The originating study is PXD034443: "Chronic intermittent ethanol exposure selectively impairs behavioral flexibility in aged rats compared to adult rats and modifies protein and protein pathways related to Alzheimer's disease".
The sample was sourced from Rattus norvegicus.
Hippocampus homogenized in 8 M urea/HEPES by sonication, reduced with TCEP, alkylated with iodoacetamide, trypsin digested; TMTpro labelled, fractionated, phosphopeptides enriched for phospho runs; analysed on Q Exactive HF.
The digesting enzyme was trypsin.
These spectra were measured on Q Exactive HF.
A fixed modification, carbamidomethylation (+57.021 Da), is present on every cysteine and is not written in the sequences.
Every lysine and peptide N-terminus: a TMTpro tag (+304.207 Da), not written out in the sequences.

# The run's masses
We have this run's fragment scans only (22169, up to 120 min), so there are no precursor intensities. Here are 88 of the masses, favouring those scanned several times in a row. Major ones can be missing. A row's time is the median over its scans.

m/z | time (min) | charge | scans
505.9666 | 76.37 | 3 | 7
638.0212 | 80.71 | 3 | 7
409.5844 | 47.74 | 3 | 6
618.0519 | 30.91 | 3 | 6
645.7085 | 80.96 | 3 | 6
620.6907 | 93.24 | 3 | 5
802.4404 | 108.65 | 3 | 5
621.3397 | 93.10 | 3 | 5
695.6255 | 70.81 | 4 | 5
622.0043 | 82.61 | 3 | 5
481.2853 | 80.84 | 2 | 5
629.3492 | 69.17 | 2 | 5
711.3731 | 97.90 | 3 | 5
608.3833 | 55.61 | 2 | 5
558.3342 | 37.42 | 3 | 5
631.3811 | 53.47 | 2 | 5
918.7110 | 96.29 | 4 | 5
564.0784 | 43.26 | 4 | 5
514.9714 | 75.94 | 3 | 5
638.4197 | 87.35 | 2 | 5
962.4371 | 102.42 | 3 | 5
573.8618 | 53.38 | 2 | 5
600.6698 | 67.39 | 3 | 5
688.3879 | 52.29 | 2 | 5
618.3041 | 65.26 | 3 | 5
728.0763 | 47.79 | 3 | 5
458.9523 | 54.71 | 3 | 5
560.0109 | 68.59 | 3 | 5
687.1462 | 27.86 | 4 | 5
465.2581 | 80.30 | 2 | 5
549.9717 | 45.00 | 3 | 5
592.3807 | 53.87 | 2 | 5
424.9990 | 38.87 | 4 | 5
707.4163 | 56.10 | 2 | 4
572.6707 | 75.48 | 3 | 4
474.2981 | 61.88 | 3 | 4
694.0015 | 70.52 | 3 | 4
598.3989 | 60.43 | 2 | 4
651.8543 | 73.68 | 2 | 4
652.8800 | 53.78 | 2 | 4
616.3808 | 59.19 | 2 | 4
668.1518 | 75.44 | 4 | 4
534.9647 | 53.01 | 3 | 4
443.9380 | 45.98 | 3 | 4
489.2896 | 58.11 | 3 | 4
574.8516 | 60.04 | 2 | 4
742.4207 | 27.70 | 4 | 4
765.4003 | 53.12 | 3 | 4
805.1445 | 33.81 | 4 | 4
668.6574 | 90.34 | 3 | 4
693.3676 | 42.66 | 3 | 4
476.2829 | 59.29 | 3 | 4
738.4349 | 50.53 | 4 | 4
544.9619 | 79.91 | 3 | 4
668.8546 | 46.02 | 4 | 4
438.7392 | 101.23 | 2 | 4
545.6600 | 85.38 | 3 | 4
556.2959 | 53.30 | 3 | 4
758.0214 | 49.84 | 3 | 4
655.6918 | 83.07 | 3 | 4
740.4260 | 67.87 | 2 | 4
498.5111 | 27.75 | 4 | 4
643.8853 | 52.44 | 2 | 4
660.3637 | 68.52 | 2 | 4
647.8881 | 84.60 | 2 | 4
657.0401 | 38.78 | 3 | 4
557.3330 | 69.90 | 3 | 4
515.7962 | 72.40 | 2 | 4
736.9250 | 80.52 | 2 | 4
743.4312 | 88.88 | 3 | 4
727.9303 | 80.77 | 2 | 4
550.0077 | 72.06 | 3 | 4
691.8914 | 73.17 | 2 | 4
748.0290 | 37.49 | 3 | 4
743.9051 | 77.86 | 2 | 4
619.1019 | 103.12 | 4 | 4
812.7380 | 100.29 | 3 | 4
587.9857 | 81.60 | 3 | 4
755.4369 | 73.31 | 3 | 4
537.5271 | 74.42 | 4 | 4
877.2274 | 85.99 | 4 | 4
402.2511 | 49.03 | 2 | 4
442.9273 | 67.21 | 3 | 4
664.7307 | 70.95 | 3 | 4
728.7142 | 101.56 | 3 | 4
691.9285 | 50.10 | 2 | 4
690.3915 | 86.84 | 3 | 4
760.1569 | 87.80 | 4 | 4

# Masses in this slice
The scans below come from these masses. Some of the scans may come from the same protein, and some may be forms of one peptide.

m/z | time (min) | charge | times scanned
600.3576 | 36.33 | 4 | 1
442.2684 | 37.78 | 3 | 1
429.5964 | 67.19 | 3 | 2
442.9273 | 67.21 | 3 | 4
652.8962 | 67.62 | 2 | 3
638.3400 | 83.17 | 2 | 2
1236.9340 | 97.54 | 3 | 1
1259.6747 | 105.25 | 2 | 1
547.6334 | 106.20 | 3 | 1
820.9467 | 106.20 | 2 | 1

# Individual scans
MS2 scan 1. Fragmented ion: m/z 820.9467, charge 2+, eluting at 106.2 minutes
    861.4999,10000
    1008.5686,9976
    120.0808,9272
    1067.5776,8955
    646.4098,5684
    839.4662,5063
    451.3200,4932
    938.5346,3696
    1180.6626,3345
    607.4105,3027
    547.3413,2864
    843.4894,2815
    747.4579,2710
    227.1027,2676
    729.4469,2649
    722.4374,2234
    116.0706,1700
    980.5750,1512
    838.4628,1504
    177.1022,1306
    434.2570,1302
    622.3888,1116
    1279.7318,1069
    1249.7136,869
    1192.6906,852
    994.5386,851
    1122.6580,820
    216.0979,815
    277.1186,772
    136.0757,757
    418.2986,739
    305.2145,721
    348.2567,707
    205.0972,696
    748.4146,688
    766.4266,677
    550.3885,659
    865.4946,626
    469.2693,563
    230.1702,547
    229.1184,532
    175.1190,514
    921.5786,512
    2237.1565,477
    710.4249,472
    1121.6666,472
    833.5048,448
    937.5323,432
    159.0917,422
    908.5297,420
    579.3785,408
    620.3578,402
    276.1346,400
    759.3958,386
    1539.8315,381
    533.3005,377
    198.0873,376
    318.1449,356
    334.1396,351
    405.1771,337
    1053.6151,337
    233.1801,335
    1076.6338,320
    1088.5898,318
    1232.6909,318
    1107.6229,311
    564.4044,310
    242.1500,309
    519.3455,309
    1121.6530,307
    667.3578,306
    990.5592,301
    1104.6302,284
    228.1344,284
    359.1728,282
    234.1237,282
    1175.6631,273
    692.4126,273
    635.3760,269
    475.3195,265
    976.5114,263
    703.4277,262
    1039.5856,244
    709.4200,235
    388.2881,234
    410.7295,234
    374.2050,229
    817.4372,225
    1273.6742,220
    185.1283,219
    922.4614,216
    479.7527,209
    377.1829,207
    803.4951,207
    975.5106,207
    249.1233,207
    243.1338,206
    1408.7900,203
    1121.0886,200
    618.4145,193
Assignment: EIVTNFLAGFEP, 0.99
Source protein: ATP synthase F(1) complex subunit alpha, mitochondrial (Atp5f1a, P15999)
Peak annotations: 116.07 (y1 +P) | 434.26 (b1 +E) | 547.34 (b2 +I) | 646.41 (b3 +V) | 747.46 (b4 +T) | 861.50 (b5 +N) | 1008.57 (b6 +F) | 1121.65 (b7 +L) | 1192.69 (b8 +A) | 1249.71 (b9 +G) | 227.10 (y2-H2O) | 729.45 (b4-H2O) | 843.49 (b5-H2O) | 990.56 (b6-H2O) | 1104.63 (b7-NH3) | 1175.66 (b8-NH3) | 1232.69 (b9-NH3) | 519.35 (a2) | 618.41 (a3) | 833.50 (a5) | 980.58 (a6) | 177.10 (internal GF-CO) | 185.13 (internal LA) | 198.09 (internal TN-H2O) | 205.10 (internal GF) | 216.10 (internal TN) | 242.15 (internal LAG) | 249.12 (internal FE-CO) | 276.13 (internal AGF) | 277.12 (internal FE) | 334.14 (internal GFE) | 405.18 (internal AGFE) | 120.08 (imm. F) | 305.21 (whole tag)

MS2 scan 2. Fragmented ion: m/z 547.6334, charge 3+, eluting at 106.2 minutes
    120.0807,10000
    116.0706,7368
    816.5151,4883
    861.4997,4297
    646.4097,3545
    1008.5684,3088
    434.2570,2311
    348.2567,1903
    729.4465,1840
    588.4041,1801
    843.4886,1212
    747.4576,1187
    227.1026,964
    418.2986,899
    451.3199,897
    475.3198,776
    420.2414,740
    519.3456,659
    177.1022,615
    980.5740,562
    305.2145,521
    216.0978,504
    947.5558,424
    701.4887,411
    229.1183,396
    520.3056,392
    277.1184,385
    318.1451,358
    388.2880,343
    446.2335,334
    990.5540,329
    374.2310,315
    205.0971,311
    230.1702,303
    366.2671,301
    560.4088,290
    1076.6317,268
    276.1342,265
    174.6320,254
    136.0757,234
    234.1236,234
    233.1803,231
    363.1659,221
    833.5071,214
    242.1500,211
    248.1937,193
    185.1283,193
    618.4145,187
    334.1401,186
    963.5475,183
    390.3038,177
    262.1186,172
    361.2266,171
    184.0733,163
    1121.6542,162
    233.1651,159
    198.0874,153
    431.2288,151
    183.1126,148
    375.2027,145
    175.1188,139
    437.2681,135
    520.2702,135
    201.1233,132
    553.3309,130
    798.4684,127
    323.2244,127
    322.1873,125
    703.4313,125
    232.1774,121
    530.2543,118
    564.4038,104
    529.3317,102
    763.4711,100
Same neutral mass as scan 1, at another charge and at about the same time. The peaks in common include scan 1's b1, b3, b4, b5, b6, b7 and y1.
Assignment: EIVTNFLAGFEP, 0.99
Source protein: ATP synthase F(1) complex subunit alpha, mitochondrial (Atp5f1a, P15999)
Peak annotations: 116.07 (y1 +P) | 434.26 (b1 +E) | 646.41 (b3 +IV) | 747.46 (b4 +T) | 861.50 (b5 +N) | 1008.57 (b6 +F) | 1121.65 (b7 +L) | 227.10 (y2-H2O) | 529.33 (b2-H2O) | 729.45 (b4-H2O) | 843.49 (b5-H2O) | 990.55 (b6-H2O) | 519.35 (a2) | 618.41 (a3) | 833.51 (a5) | 980.57 (a6) | 177.10 (internal GF-CO) | 183.11 (internal VT-H2O) | 185.13 (internal LA) | 198.09 (internal TN-H2O) | 201.12 (internal VT) | 205.10 (internal GF) | 216.10 (internal TN) | 234.12 (internal NF-CO) | 242.15 (internal LAG) | 262.12 (internal NF) | 276.13 (internal AGF) | 277.12 (internal FE) | 334.14 (internal GFE) | 363.17 (internal TNF) | 375.20 (internal NFL) | 120.08 (imm. F) | 305.21 (whole tag)

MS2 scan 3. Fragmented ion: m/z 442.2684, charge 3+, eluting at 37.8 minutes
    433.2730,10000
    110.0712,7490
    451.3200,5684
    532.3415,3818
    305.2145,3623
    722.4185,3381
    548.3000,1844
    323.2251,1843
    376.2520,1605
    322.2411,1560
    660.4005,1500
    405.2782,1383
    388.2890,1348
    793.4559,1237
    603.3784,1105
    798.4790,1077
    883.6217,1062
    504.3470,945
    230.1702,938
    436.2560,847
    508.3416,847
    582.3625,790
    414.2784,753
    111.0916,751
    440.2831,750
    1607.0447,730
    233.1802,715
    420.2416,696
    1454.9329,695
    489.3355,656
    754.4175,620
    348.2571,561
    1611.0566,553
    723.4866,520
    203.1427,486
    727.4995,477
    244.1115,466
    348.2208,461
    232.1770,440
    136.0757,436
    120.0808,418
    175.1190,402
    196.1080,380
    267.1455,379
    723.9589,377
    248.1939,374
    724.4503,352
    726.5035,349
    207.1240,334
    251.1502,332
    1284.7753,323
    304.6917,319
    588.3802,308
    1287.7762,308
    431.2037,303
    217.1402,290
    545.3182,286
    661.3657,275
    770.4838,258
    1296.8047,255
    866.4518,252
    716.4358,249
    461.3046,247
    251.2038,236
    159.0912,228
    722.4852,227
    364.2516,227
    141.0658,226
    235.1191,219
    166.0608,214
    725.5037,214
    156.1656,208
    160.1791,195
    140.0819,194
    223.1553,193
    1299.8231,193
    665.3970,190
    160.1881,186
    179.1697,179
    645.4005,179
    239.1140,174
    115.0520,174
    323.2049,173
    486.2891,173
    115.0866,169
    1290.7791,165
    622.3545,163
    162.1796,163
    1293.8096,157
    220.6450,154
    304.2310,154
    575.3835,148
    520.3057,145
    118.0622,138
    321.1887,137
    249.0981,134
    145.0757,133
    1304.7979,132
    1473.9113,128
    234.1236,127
Assignment: QVAGT(-h2o)MK, 0.90
Source protein: ATP synthase F(1) complex subunit alpha, mitochondrial (Atp5f1a, P15999)
Peak annotations: 451.32 (y1 +K) | 582.36 (y2 +M) | 665.40 (y3 +T(-h2o)) | 722.42 (y4 +G) | 793.46 (y5 +A) | 433.27 (b1 +Q) | 532.34 (b2 +V) | 603.38 (b3 +A) | 660.40 (b4 +G) | 405.28 (a1) | 504.35 (a2) | 575.38 (a3) | 305.21 (whole tag)

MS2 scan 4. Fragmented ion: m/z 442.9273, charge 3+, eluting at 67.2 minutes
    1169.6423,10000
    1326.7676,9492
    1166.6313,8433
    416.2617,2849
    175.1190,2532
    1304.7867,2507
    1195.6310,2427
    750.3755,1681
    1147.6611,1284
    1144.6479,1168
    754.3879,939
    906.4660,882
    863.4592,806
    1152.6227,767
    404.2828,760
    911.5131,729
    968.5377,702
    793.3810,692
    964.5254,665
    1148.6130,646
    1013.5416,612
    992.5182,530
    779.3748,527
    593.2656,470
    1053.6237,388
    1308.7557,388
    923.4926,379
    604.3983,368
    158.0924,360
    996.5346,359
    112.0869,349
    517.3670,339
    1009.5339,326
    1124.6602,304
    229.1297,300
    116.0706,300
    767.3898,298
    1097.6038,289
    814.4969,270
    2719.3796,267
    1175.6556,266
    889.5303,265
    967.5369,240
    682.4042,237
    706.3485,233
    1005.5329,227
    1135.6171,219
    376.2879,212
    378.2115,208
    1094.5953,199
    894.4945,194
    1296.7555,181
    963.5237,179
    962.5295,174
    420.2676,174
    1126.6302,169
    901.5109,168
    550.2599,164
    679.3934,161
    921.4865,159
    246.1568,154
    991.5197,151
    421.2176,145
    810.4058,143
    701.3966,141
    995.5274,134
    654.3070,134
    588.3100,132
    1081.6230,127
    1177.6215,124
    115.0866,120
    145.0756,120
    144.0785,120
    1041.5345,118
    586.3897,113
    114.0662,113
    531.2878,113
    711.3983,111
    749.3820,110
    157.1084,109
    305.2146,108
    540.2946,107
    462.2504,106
Assignment: no reliable match

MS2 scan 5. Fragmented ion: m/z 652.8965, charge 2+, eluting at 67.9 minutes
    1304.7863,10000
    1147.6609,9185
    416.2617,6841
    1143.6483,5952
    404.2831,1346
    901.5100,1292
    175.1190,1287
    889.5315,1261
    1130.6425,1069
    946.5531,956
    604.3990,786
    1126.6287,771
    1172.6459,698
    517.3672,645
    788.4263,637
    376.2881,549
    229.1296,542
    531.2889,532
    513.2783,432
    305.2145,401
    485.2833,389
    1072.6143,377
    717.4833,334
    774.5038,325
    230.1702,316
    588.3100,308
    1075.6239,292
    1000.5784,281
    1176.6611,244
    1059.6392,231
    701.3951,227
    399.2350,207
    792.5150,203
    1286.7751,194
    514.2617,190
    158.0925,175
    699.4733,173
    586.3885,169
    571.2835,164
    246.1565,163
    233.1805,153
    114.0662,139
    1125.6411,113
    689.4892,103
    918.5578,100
Assignment: VLSIGDGIAR, 0.99
Source protein: ATP synthase F(1) complex subunit alpha, mitochondrial (Atp5f1a, P15999)
Peak annotations: 175.12 (y1 +R) | 246.16 (y2 +A) | 416.26 (y4 +GI) | 531.29 (y5 +D) | 588.31 (y6 +G) | 701.40 (y7 +I) | 788.43 (y8 +S) | 901.51 (y9 +L) | 404.28 (b1 +V) | 517.37 (b2 +L) | 604.40 (b3 +S) | 717.48 (b4 +I) | 774.50 (b5 +G) | 889.53 (b6 +D) | 946.55 (b7 +G) | 1059.64 (b8 +I) | 158.09 (y1-NH3) | 229.13 (y2-NH3) | 399.24 (y4-NH3) | 513.28 (y5-H2O) | 514.26 (y5-NH3) | 571.28 (y6-NH3) | 586.39 (b3-H2O) | 699.47 (b4-H2O) | 376.29 (a1) | 689.49 (a4) | 918.56 (a7) | 1304.79 (precursor) | 305.21 (whole tag)

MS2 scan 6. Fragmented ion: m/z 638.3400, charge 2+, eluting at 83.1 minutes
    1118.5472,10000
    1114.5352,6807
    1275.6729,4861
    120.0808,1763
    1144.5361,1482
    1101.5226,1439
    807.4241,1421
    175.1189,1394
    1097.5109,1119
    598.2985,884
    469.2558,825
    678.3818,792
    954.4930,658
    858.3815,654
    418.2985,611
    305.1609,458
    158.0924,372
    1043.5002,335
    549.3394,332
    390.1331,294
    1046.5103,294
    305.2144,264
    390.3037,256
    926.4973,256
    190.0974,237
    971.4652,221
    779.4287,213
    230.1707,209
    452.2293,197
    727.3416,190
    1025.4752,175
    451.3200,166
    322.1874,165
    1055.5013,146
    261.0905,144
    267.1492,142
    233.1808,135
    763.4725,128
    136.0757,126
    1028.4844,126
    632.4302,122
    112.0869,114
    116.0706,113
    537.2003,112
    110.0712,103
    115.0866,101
Assignment: IMEEFFR, 0.50 / LMEEFFR, 0.50
Mass alone cannot separate the I and L versions.
Source protein: 3',5'-cyclic-AMP phosphodiesterase 4D (Pde4d, P14270) (or a close relative)
Peak annotations for the leading candidate: 175.12 (y1 +R) | 322.19 (y2 +F) | 469.26 (y3 +F) | 598.30 (y4 +E) | 727.34 (y5 +E) | 858.38 (y6 +M) | 418.30 (b1 +I) | 549.34 (b2 +M) | 678.38 (b3 +E) | 807.42 (b4 +E) | 954.49 (b5 +F) | 158.09 (y1-NH3) | 305.16 (y2-NH3) | 452.23 (y3-NH3) | 390.30 (a1) | 779.43 (a4) | 926.50 (a5) | 1275.67 (precursor) | 390.13 (internal MEE) | 537.20 (internal MEEF) | 112.09 (imm. R-NH3) | 120.08 (imm. F) | 305.21 (whole tag)

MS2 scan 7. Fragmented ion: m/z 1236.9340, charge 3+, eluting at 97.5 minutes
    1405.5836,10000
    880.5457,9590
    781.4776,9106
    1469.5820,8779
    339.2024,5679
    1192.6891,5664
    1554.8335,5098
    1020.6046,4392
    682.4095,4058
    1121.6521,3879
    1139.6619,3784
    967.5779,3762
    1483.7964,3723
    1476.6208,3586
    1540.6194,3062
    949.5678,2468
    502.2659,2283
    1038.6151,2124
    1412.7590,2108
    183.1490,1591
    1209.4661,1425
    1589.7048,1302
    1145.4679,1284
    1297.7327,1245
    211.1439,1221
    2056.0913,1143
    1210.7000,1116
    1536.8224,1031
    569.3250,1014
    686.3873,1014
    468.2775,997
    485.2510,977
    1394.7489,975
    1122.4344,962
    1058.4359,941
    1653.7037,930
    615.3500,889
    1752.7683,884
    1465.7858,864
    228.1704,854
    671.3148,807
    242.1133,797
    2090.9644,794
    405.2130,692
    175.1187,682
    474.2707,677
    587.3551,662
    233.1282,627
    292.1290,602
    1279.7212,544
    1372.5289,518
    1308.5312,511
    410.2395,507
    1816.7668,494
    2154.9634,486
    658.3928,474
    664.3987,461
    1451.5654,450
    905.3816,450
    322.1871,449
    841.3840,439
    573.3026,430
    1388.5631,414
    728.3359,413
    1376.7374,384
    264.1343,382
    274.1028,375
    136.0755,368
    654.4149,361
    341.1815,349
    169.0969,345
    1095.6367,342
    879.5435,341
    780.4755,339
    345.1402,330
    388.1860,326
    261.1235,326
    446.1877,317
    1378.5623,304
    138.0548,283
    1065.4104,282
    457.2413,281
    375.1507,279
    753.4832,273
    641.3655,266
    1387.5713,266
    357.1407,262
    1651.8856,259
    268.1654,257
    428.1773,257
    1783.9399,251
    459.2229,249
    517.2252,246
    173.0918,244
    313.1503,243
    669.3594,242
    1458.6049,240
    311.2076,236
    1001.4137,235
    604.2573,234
Assignment: YTIVVSATASDAAPLQYLAPYSGCSM(ox)GEYFR, 0.99
Source protein: ATP synthase F(1) complex subunit alpha, mitochondrial (Atp5f1a, P15999)
Peak annotations: 175.12 (y1 +R) | 322.19 (y2 +F) | 485.25 (y3 +Y) | 671.31 (y5 +GE) | 905.38 (y7 +SM(ox)) | 1065.41 (y8 +C) | 1122.43 (y9 +G) | 1209.47 (y10 +S) | 1372.53 (y11 +Y) | 1469.58 (y12 +P) | 1540.62 (y13 +A) | 1653.70 (y14 +L) | 1816.77 (y15 +Y) | 2154.96 (y18 +PLQ) | 468.28 (b1 +Y) | 569.33 (b2 +T) | 682.41 (b3 +I) | 781.48 (b4 +V) | 880.55 (b5 +V) | 967.58 (b6 +S) | 1038.62 (b7 +A) | 1139.66 (b8 +T) | 1210.70 (b9 +A) | 1297.73 (b10 +S) | 1412.76 (b11 +D) | 1483.80 (b12 +A) | 1554.83 (b13 +A) | 1651.89 (b14 +P) | 2056.09 (b17 +LQY) | 841.38 (y7-CH4SO) | 1001.41 (y8-CH4SO) | 1058.44 (y9-CH4SO) | 1145.47 (y10-CH4SO) | 1308.53 (y11-CH4SO) | 1405.58 (y12-CH4SO) | 1451.57 (y12-H2O) | 1476.62 (y13-CH4SO) | 1589.70 (y14-CH4SO) | 1752.77 (y15-CH4SO) | 2090.96 (y18-CH4SO) | 664.40 (b3-H2O) | 949.57 (b6-H2O) | 1020.60 (b7-H2O) | 1121.65 (b8-H2O) | 1192.69 (b9-H2O) | 1279.72 (b10-H2O) | 1394.75 (b11-H2O) | 1465.79 (b12-H2O) | 1536.82 (b13-H2O) | 654.41 (a3) | 753.48 (a4) | 169.10 (internal AP) | 173.09 (internal AT) | 183.15 (internal PL-CO) | 211.14 (internal PL) | 233.13 (internal PY-CO) | 261.12 (internal PY) | 264.13 (internal QY-CO) | 274.10 (internal ASD) | 292.13 (internal QY) | 339.20 (internal PLQ) | 345.14 (internal ASDA) | 375.15 (internal TASD) | 405.21 (internal LQY) | 410.24 (internal APLQ) | 502.27 (internal PLQY) | 615.35 (internal PLQYL) | 686.39 (internal PLQYLA) | 136.08 (imm. Y)

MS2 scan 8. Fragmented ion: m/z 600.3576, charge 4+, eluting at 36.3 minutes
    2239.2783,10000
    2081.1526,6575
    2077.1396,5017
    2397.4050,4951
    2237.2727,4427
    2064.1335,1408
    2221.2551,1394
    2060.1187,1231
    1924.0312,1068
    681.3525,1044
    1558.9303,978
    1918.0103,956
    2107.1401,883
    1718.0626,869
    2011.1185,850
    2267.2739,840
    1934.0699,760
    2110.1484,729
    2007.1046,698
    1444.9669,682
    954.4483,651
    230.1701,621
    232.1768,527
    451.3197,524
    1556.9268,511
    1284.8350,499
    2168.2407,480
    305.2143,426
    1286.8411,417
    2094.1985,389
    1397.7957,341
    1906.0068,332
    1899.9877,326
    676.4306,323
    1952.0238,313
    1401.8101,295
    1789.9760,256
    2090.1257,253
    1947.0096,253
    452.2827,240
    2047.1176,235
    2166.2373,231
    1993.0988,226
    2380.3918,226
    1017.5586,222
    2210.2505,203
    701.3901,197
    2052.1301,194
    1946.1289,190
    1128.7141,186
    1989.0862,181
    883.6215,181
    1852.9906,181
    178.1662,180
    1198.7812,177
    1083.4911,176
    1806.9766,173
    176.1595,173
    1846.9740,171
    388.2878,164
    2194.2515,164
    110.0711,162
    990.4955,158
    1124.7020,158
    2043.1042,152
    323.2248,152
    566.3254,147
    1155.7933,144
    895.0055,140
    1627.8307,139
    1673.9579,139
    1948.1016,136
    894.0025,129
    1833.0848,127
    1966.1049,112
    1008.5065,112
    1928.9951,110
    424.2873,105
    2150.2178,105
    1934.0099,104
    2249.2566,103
Assignment: FNDGTDEKKK, 0.90
Source protein: ATP synthase F(1) complex subunit alpha, mitochondrial (Atp5f1a, P15999)
Peak annotations: 451.32 (y1 +K) | 883.62 (y2 +K) | 1444.97 (y4 +EK) | 1718.06 (y7 +GTD) | 1833.08 (y8 +D) | 452.28 (b1 +F) | 566.33 (b2 +N) | 681.35 (b3 +D) | 954.45 (b6 +GTD) | 1083.49 (b7 +E) | 1948.10 (b9 +KK) | 424.29 (a1) | 305.21 (whole tag)

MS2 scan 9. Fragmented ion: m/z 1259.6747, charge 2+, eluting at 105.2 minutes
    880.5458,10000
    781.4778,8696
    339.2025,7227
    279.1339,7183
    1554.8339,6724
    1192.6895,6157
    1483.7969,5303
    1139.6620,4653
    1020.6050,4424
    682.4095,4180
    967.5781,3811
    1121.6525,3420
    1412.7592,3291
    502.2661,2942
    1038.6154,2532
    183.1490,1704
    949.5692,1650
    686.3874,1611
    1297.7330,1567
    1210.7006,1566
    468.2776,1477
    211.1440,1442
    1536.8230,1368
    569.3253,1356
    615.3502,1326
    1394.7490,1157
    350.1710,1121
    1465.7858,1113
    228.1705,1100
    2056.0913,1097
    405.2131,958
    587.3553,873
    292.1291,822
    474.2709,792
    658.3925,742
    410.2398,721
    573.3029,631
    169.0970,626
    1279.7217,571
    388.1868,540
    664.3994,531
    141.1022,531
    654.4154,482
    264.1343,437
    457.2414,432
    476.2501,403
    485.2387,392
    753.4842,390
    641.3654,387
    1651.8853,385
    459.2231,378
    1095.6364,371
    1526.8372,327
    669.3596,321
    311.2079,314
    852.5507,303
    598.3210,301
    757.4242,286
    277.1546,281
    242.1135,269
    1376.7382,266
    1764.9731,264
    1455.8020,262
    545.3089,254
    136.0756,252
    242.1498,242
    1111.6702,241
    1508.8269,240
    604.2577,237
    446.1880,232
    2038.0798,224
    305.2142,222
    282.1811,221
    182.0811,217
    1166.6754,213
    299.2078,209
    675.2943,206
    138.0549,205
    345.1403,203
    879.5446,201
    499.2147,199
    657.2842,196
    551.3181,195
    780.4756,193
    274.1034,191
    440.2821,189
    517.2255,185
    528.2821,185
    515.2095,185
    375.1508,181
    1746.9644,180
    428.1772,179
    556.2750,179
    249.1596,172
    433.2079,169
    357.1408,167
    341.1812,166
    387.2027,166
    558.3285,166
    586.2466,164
Against scan 7, the neutral mass is about 1190.45 Da lighter. The peaks in common include scan 7's b8, b9, b10, b11, b12, b13, b14 and b17. Moved by the same mass: that scan's y11 to 182.08 (y1 here), y12 to 279.13 (y2 here), y13 to 350.17 (y3 here).
Assignment: YTIVVSATASDAAPLQYLAPY, 0.99
Source protein: ATP synthase F(1) complex subunit alpha, mitochondrial (Atp5f1a, P15999)
Peak annotations: 182.08 (y1 +Y) | 279.13 (y2 +P) | 350.17 (y3 +A) | 468.28 (b1 +Y) | 569.33 (b2 +T) | 682.41 (b3 +I) | 781.48 (b4 +V) | 880.55 (b5 +V) | 967.58 (b6 +S) | 1038.62 (b7 +A) | 1139.66 (b8 +T) | 1210.70 (b9 +A) | 1297.73 (b10 +S) | 1412.76 (b11 +D) | 1483.80 (b12 +A) | 1554.83 (b13 +A) | 1651.89 (b14 +P) | 1764.97 (b15 +L) | 2056.09 (b17 +QY) | 551.32 (b2-H2O) | 664.40 (b3-H2O) | 949.57 (b6-H2O) | 1020.61 (b7-H2O) | 1121.65 (b8-H2O) | 1192.69 (b9-H2O) | 1279.72 (b10-H2O) | 1394.75 (b11-H2O) | 1465.79 (b12-H2O) | 1536.82 (b13-H2O) | 1746.96 (b15-H2O) | 2038.08 (b17-H2O) | 440.28 (a1) | 654.42 (a3) | 753.48 (a4) | 852.55 (a5) | 1111.67 (a8) | 1455.80 (a12) | 1526.84 (a13) | 141.10 (internal AP-CO) | 169.10 (internal AP) | 183.15 (internal PL-CO) | 211.14 (internal PL) | 242.15 (internal LQ) | 249.16 (internal YL-CO) | 264.13 (internal QY-CO) | 274.10 (internal ASD) | 277.15 (internal YL) | 282.18 (internal APL) | 292.13 (internal QY) | 339.20 (internal PLQ) | 345.14 (internal ASDA) | 375.15 (internal TASD) | 405.21 (internal LQY) | 410.24 (internal APLQ) | 476.25 (internal QYLA) | 502.27 (internal PLQY) | 615.35 (internal PLQYL) | 686.39 (internal PLQYLA) | 136.08 (imm. Y) | 305.21 (whole tag)

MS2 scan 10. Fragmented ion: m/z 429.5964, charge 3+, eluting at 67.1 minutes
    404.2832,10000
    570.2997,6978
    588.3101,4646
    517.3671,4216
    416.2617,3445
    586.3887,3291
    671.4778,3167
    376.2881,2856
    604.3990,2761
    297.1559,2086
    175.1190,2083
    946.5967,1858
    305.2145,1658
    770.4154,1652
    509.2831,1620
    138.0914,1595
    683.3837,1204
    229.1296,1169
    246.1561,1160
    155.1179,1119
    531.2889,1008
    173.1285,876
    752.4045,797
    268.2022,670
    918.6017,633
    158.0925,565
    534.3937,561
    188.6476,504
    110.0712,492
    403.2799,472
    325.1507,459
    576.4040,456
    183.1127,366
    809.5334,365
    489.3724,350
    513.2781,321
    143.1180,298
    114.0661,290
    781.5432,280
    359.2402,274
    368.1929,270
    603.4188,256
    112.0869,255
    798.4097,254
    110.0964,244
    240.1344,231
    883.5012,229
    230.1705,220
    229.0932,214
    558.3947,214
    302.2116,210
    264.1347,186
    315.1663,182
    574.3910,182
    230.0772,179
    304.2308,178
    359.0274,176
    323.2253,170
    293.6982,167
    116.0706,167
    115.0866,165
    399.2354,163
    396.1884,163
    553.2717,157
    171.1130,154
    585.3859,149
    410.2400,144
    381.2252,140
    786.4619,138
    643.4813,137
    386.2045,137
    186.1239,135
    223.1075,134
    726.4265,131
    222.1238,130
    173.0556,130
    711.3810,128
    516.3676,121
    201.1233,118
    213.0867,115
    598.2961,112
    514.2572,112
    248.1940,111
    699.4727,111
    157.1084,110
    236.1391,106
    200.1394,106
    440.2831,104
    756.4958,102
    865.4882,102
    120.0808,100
Assignment: unknown

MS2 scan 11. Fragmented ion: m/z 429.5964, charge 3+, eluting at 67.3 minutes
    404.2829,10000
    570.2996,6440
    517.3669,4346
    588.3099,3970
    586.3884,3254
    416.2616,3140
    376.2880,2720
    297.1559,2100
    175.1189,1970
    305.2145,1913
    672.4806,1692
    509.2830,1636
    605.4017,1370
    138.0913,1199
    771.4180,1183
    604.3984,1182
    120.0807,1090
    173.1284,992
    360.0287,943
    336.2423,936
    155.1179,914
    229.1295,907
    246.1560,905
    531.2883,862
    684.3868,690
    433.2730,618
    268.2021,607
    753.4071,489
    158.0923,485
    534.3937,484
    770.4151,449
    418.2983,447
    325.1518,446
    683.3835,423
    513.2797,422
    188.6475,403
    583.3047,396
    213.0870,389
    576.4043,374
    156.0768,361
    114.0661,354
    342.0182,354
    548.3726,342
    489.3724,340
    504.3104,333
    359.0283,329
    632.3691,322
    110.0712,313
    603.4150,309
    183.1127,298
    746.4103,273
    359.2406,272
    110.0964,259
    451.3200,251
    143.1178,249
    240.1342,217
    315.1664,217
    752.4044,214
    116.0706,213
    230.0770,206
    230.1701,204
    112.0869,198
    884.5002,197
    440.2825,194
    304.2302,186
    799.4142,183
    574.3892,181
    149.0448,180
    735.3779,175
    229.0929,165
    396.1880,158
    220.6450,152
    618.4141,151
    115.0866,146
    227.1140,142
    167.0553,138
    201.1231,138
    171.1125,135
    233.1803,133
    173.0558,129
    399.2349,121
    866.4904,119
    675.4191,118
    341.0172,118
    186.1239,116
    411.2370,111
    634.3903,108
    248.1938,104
Assignment: not identified

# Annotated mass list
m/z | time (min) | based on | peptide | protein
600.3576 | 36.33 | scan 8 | FNDGTDEKKK | Atp5f1a
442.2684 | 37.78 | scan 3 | QVAGT(-h2o)MK | Atp5f1a
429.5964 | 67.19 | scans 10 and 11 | unknown | -
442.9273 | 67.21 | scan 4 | unknown | -
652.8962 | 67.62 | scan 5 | VLSIGDGIAR | Atp5f1a
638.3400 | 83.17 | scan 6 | IMEEFFR (I or L uncertain) | Pde4d (or a close relative)
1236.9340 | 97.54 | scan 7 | YTIVVSATASDAAPLQYLAPYSGCSM(ox)GEYFR | Atp5f1a
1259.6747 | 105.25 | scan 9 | YTIVVSATASDAAPLQYLAPY | Atp5f1a
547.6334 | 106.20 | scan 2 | EIVTNFLAGFEP | Atp5f1a
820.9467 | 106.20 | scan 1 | EIVTNFLAGFEP | Atp5f1a

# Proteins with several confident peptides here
- Scans 1, 2, 3, 5, 7, 8 and 9: 6 peptides of ATP synthase F(1) complex subunit alpha, mitochondrial (Atp5f1a, P15999). These scans cover residues 74-83, 232-241, 271-301, 428-434 and 542-553 of its 553 residues.